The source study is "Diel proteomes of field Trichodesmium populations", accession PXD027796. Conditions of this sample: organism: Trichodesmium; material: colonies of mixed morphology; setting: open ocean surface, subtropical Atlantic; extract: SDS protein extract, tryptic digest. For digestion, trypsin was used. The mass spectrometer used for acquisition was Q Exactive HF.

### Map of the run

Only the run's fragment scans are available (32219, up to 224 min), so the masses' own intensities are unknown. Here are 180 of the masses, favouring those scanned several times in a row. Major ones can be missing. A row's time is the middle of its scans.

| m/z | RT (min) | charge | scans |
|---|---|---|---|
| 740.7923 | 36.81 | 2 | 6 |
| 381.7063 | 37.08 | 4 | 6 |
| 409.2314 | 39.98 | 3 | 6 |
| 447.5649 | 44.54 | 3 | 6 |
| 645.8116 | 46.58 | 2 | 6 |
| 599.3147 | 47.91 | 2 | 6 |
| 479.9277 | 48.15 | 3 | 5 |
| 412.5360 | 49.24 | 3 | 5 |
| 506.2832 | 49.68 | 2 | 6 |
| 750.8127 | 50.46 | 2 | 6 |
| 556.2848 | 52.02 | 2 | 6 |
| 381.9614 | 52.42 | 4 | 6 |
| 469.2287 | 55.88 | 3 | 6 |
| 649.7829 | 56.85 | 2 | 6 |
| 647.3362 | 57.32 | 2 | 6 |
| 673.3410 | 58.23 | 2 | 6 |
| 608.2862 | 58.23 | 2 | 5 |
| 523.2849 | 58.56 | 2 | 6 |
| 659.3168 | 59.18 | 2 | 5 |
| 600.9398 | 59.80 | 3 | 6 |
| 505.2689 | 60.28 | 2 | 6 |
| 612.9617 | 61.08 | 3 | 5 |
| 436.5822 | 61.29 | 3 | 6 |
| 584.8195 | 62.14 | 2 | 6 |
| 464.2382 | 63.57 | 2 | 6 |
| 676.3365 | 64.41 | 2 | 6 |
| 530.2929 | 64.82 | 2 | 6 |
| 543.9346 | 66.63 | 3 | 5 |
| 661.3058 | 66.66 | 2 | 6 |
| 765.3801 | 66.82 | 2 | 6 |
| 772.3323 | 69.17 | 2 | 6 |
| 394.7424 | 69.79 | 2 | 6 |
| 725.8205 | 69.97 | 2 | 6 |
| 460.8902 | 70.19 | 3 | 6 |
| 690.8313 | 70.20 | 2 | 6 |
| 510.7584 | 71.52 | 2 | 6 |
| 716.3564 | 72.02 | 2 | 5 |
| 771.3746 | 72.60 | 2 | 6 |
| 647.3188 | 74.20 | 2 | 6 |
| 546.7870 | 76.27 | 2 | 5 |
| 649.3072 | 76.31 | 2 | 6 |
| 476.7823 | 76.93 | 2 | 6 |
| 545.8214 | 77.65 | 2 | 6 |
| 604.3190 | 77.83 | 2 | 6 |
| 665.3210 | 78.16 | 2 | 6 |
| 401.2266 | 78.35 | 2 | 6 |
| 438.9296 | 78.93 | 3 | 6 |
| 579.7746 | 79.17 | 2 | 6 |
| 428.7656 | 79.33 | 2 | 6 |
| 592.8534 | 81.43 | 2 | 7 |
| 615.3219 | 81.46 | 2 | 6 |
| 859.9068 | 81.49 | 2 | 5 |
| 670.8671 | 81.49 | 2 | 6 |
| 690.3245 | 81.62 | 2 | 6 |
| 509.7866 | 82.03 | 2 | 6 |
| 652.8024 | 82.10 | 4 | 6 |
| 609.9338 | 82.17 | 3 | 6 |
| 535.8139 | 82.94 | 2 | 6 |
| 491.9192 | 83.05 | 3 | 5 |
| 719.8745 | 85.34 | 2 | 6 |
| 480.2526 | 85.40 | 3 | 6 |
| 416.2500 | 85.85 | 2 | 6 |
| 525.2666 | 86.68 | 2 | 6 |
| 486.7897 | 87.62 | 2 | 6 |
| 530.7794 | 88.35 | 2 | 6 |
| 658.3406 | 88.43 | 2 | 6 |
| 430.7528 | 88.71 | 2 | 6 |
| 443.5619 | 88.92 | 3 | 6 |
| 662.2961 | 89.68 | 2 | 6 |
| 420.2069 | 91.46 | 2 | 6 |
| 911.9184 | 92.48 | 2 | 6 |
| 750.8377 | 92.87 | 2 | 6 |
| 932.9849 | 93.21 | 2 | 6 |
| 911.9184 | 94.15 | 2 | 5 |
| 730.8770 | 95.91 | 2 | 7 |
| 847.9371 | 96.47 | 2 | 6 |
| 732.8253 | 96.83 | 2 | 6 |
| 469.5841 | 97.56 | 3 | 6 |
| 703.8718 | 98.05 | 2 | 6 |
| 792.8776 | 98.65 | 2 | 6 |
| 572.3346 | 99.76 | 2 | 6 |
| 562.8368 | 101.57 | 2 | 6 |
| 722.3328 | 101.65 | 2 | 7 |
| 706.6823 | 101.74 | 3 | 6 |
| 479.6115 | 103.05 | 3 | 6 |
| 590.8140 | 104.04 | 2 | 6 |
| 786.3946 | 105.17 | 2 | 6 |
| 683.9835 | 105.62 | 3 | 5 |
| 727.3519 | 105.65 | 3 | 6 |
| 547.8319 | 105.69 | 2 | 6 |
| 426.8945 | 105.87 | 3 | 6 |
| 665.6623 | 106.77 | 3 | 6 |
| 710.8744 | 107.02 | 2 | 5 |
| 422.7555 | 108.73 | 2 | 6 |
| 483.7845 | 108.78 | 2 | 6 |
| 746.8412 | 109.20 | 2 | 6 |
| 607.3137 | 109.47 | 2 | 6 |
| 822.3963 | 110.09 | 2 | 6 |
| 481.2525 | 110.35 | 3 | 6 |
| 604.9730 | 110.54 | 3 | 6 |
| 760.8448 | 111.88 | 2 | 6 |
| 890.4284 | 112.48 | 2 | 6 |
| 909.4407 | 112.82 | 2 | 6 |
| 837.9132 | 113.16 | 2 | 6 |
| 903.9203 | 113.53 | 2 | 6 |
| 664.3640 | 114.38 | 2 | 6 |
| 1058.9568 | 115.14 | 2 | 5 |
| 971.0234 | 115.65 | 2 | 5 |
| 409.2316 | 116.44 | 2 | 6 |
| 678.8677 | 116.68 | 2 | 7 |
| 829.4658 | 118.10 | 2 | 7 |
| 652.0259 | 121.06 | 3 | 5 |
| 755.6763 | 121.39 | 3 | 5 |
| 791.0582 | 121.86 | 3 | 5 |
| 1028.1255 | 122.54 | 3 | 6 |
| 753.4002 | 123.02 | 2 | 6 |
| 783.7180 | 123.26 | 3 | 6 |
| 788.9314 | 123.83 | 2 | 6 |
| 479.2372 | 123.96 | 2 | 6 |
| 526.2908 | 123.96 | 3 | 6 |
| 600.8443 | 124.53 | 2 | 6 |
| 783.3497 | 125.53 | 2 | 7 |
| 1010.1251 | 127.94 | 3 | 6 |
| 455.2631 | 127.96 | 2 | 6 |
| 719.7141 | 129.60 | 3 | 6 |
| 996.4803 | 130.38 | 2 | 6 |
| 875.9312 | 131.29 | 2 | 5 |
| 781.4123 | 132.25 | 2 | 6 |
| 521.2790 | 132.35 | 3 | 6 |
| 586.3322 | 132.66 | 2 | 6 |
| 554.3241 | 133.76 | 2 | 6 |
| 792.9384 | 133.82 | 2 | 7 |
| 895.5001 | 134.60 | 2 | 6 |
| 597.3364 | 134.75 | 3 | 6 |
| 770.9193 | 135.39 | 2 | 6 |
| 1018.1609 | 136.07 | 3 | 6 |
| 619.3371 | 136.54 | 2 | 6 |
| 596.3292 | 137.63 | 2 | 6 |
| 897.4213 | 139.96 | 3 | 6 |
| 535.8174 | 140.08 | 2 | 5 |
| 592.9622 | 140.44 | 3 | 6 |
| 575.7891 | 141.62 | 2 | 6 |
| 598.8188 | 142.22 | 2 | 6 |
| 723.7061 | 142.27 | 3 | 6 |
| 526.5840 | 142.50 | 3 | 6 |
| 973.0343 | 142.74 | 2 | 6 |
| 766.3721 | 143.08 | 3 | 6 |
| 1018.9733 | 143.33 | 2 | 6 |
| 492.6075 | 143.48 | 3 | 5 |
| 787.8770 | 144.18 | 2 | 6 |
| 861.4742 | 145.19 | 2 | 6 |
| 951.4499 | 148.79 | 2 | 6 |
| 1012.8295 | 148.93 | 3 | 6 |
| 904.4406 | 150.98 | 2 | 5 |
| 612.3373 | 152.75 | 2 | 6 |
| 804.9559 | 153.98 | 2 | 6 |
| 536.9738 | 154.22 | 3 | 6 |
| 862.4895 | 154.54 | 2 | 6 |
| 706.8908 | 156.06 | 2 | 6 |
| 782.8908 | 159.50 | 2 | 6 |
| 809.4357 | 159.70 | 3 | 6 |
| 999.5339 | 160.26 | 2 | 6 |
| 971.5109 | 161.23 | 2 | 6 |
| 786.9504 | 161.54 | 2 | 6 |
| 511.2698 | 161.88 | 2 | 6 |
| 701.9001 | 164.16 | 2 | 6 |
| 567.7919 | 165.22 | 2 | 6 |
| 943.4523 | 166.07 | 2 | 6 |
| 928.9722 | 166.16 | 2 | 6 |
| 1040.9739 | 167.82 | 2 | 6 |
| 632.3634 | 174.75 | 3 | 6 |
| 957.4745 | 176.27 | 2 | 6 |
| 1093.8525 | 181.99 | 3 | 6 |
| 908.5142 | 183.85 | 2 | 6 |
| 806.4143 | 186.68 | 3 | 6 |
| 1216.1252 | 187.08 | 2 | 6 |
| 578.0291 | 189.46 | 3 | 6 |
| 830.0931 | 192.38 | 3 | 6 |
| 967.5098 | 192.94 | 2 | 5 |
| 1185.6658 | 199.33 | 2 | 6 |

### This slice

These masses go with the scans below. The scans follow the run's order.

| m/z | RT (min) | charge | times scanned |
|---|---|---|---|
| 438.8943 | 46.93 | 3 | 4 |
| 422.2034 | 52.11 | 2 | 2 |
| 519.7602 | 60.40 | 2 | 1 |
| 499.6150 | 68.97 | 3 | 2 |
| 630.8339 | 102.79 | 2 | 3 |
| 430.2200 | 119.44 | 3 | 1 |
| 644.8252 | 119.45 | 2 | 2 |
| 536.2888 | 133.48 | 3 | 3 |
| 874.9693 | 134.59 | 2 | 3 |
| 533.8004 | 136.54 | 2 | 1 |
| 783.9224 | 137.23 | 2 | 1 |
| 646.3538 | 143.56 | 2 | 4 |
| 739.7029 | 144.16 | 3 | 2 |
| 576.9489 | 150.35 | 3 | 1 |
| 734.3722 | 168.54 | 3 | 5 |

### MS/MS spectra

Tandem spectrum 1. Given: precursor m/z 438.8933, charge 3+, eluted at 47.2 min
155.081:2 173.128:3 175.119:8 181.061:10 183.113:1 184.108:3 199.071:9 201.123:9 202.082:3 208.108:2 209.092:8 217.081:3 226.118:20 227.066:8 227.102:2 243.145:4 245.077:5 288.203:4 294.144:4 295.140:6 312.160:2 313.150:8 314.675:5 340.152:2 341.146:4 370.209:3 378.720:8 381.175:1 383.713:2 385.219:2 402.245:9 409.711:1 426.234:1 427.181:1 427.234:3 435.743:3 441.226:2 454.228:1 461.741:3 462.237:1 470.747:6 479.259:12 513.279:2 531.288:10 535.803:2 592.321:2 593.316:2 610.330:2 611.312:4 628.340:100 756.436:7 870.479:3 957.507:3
Peak labels:
175.119: y(1) +R
288.203: y(2) +I
402.245: y(3) +N
531.288: y(4) +E
628.340: y(5) +P
314.675: y(5) 2+
756.436: y(6) +K
378.720: y(6) 2+
870.479: y(7) +N
435.743: y(7) 2+
957.507: y(8) +S
479.259: y(8) 2+
535.803: y(9) 2+ +L
593.316: y(10) 2+ +D
245.077: b(2) +ED
385.219: y(3)-NH3
513.279: y(4)-H2O
610.330: y(5)-H2O
611.312: y(5)-NH3
370.209: y(6)-NH3 2+
427.234: y(7)-NH3 2+
470.747: y(8)-NH3 2+
227.066: b(2)-H2O
340.152: b(3)-H2O
427.181: b(4)-H2O
217.081: a(2)
173.128: internal LS-CO
183.113: internal LS-H2O
201.123: internal LS
202.082: internal SN
209.092: internal PE-H2O
227.102: internal PE
243.145: internal NK
341.146: internal PEN
454.228: internal PENI
Best match: EDLSNKPENIR
Chance of being right: 99%

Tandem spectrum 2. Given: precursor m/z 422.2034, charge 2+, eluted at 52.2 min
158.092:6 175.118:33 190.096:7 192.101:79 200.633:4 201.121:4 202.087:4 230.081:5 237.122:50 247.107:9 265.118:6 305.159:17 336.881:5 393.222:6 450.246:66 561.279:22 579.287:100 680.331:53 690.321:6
Peak labels:
175.118: y(1) +R
393.222: y(3) +AF
450.246: y(4) +G
579.287: y(5) +E
680.331: y(6) +T
265.118: b(2) +YT
158.092: y(1)-NH3
305.159: y(2)-NH3
561.279: y(5)-H2O
247.107: b(2)-H2O
237.122: a(2)
Best match: YTEGAFR
Chance of being right: 95%

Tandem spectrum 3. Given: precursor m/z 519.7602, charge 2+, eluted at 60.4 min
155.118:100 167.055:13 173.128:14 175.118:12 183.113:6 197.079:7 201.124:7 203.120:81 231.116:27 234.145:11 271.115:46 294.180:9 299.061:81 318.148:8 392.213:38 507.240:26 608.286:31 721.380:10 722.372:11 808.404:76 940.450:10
Peak labels:
234.145: y(2) +SK
392.213: y(4) +GT
507.240: y(5) +D
608.286: y(6) +T
721.380: y(7) +L
808.404: y(8) +S
231.116: b(2) +VM
318.148: b(3) +S
203.120: a(2)
173.128: internal SL-CO
183.113: internal SL-H2O
201.124: internal SL
Best match: VMSLTDGTSK
Chance of being right: 99%

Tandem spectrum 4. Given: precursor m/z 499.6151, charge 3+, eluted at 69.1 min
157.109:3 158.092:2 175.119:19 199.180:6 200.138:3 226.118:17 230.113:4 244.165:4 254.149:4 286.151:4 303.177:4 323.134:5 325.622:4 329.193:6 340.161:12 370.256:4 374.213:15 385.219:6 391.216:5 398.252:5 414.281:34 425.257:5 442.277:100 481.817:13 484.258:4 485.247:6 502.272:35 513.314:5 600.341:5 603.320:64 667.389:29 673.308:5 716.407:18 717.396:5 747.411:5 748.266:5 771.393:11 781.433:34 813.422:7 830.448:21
Peak labels:
175.119: y(1) +R
303.177: y(2) +Q
374.213: y(3) +A
502.272: y(4) +Q
603.320: y(5) +T
716.407: y(6) +L
830.448: y(7) +N
329.193: b(3) +RAT
442.277: b(4) +L
667.389: b(6) +PQ
781.433: b(7) +N
391.216: b(7) 2+
157.109: y(1)-H2O
158.092: y(1)-NH3
286.151: y(2)-NH3
484.258: y(4)-H2O
485.247: y(4)-NH3
813.422: y(7)-NH3
414.281: a(4)
226.118: internal PQ
230.113: internal TQ
340.161: internal PQN
Best match: RATLPQNLTQAQR
Chance of being right: 99%

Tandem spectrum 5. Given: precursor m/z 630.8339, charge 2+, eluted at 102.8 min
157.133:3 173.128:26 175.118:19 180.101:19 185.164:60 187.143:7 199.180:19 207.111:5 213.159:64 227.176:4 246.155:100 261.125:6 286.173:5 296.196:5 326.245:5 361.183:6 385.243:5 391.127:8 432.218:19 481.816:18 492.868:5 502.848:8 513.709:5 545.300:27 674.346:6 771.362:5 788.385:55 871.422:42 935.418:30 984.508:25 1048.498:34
Peak labels: none
Best match: no reliable match

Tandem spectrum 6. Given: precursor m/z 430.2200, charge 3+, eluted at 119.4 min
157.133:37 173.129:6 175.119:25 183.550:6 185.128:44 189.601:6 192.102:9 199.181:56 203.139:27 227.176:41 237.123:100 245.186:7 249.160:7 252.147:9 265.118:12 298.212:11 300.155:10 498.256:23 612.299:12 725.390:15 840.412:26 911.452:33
Peak labels:
175.119: y(1) +R
498.256: y(3) +WH
612.299: y(4) +N
725.390: y(5) +L
840.412: y(6) +D
911.452: y(7) +A
265.118: b(2) +TY
237.123: a(2)
157.133: internal IA-CO
185.128: internal IA
300.155: internal IAD
Best match: TYIADLNWHR
Chance of being right: 99%

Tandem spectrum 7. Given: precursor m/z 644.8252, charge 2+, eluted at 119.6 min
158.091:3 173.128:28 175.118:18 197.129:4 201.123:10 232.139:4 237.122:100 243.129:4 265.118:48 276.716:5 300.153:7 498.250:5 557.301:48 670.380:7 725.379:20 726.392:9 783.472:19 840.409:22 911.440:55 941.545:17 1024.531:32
The same neutral mass as scan 6, at another charge and at about the same time. Recurring here: scan 6's b(2), y(1), y(3), y(5), y(6) and y(7).
Peak labels:
175.118: y(1) +R
498.250: y(3) +WH
725.379: y(5) +LN
840.409: y(6) +D
911.440: y(7) +A
1024.531: y(8) +I
265.118: b(2) +TY
158.091: y(1)-NH3
237.122: a(2)
300.153: internal IAD
Best match: TYIADLNWHR
Chance of being right: 99%

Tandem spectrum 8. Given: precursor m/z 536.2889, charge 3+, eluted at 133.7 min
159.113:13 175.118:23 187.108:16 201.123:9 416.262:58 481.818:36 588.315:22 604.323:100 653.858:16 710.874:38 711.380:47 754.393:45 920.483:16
Peak labels: none
Best match: unidentified

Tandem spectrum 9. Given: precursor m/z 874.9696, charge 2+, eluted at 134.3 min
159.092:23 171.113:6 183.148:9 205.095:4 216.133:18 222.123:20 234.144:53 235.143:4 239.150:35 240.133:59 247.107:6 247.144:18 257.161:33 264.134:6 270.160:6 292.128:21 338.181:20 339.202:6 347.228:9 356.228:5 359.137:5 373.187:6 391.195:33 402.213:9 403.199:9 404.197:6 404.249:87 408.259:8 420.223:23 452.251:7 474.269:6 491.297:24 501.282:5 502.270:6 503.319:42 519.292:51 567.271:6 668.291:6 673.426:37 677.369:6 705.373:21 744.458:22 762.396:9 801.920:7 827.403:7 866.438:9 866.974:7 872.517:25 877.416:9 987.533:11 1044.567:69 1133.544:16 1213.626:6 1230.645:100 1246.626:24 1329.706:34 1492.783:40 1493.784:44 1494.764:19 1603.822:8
Peak labels: none
Best match: no confident match

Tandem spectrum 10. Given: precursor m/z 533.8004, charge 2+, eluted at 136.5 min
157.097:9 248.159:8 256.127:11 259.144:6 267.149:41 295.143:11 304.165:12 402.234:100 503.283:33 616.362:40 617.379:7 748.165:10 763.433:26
Peak labels:
248.159: y(2) +TK
402.234: y(4) +PG
503.283: y(5) +T
616.362: y(6) +I
763.433: y(7) +F
157.097: b(2) +GV
304.165: b(3) +F
256.127: internal TPG
267.149: internal FF-CO
295.143: internal FF
Best match: GVFFITPGTK
Chance of being right: 99%

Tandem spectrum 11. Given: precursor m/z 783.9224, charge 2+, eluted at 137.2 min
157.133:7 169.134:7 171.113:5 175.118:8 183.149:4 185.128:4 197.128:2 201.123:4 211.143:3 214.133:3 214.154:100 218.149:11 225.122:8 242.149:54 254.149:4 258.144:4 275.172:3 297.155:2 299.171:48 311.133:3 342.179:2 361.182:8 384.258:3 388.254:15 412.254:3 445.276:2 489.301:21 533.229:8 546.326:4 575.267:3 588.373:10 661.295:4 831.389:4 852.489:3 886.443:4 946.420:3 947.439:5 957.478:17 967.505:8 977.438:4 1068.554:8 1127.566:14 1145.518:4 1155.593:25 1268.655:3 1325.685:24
Peak labels:
218.149: y(2) +AK
388.254: y(4) +GL
489.301: y(5) +T
588.373: y(6) +V
967.505: y(9) +DTY
1068.554: y(10) +T
1155.593: y(11) +S
1325.685: y(13) +GI
242.149: b(2) +[+57.0215]-AL
299.171: b(3) +G
412.254: b(4) +I
201.123: y(2)-NH3
214.154: a(2)
384.258: a(4)
157.133: internal LA-CO
171.113: internal LG
185.128: internal LA
258.144: internal GIS
Best match: [+57.0215]-ALGISTDTYVTGLAK
Chance of being right: 70%

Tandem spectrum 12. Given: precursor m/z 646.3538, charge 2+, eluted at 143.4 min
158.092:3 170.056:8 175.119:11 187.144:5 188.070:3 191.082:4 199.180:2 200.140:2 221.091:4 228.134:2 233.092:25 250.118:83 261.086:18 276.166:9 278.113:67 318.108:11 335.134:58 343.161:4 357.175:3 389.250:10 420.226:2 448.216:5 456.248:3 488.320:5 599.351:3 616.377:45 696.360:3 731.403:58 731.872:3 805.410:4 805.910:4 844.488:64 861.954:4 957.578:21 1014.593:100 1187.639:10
Peak labels:
175.119: y(1) +R
276.166: y(2) +T
389.250: y(3) +I
488.320: y(4) +V
616.377: y(5) +Q
731.403: y(6) +D
844.488: y(7) +I
957.578: y(8) +L
1014.593: y(9) +G
278.113: b(2) +NY
335.134: b(3) +G
448.216: b(4) +L
158.092: y(1)-NH3
599.351: y(5)-NH3
261.086: b(2)-NH3
318.108: b(3)-NH3
250.118: a(2)
420.226: a(4)
200.140: internal QV-CO
221.091: internal YG
228.134: internal QV
343.161: internal DQV
357.175: internal IDQ
456.248: internal IDQV
Best match: NYGLIDQVITR
Chance of being right: 99%

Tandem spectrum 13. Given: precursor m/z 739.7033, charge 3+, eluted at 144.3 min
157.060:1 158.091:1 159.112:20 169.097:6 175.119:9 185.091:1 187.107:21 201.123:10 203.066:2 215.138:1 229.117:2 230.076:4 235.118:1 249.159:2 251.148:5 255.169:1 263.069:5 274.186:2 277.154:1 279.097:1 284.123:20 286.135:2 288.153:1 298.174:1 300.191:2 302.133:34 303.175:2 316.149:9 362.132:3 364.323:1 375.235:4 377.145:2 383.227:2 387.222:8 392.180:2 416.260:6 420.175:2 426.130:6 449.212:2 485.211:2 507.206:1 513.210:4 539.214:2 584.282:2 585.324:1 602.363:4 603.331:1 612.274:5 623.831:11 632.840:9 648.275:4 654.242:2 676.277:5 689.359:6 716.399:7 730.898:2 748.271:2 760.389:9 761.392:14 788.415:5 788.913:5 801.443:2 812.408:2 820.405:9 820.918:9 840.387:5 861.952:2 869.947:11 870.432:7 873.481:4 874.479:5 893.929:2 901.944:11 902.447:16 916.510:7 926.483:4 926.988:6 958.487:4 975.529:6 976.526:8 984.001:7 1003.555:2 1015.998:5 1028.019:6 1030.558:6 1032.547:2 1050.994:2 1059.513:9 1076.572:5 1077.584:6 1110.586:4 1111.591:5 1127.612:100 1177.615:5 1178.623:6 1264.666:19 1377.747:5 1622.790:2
Peak labels:
175.119: y(1) +R
274.186: y(2) +V
375.235: y(3) +T
602.363: y(5) +NL
716.399: y(6) +N
916.510: y(8) +SL
1030.558: y(9) +N
1127.612: y(10) +P
1264.666: y(11) +H
632.840: y(11) 2+
1377.747: y(12) +I
820.405: y(14) 2+ +DM[+15.9949]
901.944: y(15) 2+ +Y
958.487: y(16) 2+ +L
1015.998: y(17) 2+ +D
1059.513: y(18) 2+ +S
187.107: b(2) +VS
302.133: b(3) +D
158.091: y(1)-NH3
1110.586: y(10)-NH3
623.831: y(11)-H2O 2+
1622.790: y(14)-NH3
788.415: y(14)-CH4SO 2+
869.947: y(15)-CH4SO 2+
926.483: y(16)-CH4SO 2+
984.001: y(17)-CH4SO 2+
1050.994: y(18)-NH3 2+
169.097: b(2)-H2O
284.123: b(3)-H2O
159.112: a(2)
201.123: internal SL
203.066: internal SD
215.138: internal LT
229.117: internal DL
235.118: internal HP
249.159: internal LY-CO
251.148: internal IH
263.069: internal DM[+15.9949]
277.154: internal LY
279.097: internal YD
316.149: internal SDL
392.180: internal DLY
426.130: internal YDM[+15.9949]
507.206: internal DLYD
513.210: internal DM[+15.9949]IH
539.214: internal LYDM[+15.9949]
788.913: y(14)-CH4SO 2+ M+1
902.447: y(15) 2+ M+1
926.988: y(16)-CH4SO 2+ M+1
1111.591: y(10)-NH3 M+1
Best match: VSDLYDM[+15.9949]IHPNSLNNLTVR
Chance of being right: 99%

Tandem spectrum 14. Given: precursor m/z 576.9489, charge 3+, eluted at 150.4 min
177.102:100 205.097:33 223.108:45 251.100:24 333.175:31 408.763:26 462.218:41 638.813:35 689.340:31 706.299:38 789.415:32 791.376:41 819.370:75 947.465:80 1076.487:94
Peak labels:
333.175: y(3) +GEK
462.218: y(4) +E
706.299: y(6) +ED
819.370: y(7) +L
947.465: y(8) +K
638.813: y(11) 2+ +SLE
689.340: y(12) 2+ +T
791.376: y(14) 2+ +GF
205.097: b(2) +FG
177.102: a(2)
Best match: FGFTSLEKLEDEGEK
Chance of being right: 99%

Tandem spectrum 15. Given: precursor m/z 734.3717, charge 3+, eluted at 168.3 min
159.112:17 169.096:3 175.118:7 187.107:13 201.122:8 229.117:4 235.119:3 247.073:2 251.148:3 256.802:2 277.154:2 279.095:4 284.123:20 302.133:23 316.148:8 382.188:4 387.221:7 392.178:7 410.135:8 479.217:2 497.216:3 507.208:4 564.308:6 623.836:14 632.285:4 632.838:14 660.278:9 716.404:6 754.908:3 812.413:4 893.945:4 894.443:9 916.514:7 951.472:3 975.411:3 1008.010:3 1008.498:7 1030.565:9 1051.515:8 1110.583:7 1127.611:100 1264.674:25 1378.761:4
Against scan 13, the neutral mass is about 15.99 Da lighter. Shared peaks include that scan's b(3), y(1), y(6), y(8), y(9), y(10), y(11) and y(11) 2+. Shifted by that mass, divided by the ion's charge: scan 13's y(14) 2+ to 812.413, y(15) 2+ to 893.945, y(17) 2+ to 1008.010, y(18) 2+ to 1051.515.
Peak labels:
175.118: y(1) +R
716.404: y(6)
916.514: y(8) +SL
1030.565: y(9) +N
1127.611: y(10) +P
564.308: y(10) 2+
1264.674: y(11) +H
632.838: y(11) 2+
754.908: y(13) 2+ +MI
812.413: y(14) 2+ +D
893.945: y(15) 2+ +Y
1008.010: y(17) 2+ +DL
1051.515: y(18) 2+ +S
187.107: b(2) +VS
302.133: b(3) +D
1110.583: y(10)-NH3
623.836: y(11)-H2O 2+
169.096: b(2)-H2O
284.123: b(3)-H2O
159.112: a(2)
201.122: internal SL
229.117: internal DL
235.119: internal HP
247.073: internal DM
251.148: internal IH
277.154: internal LY
279.095: internal YD
316.148: internal SDL
382.188: internal MIH
392.178: internal DLY
410.135: internal YDM
497.216: internal DMIH
507.208: internal DLYD
Best match: VSDLYDMIHPNSLNNLTVR
Chance of being right: 99%

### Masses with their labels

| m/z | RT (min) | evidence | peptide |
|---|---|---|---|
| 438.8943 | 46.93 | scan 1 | EDLSNKPENIR |
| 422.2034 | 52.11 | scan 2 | YTEGAFR |
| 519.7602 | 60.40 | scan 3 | VMSLTDGTSK |
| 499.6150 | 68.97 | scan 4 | RATLPQNLTQAQR |
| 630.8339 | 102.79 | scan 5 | unlabelled |
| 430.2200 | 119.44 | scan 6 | TYIADLNWHR |
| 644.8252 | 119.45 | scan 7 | TYIADLNWHR |
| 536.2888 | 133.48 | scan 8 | unlabelled |
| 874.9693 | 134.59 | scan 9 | unlabelled |
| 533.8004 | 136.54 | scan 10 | GVFFITPGTK |
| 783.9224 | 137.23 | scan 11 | [+57.0215]-ALGISTDTYVTGLAK (uncertain) |
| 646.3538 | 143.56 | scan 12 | NYGLIDQVITR |
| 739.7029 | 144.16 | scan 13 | VSDLYDM[+15.9949]IHPNSLNNLTVR |
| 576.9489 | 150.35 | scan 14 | FGFTSLEKLEDEGEK |
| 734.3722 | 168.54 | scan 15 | VSDLYDMIHPNSLNNLTVR |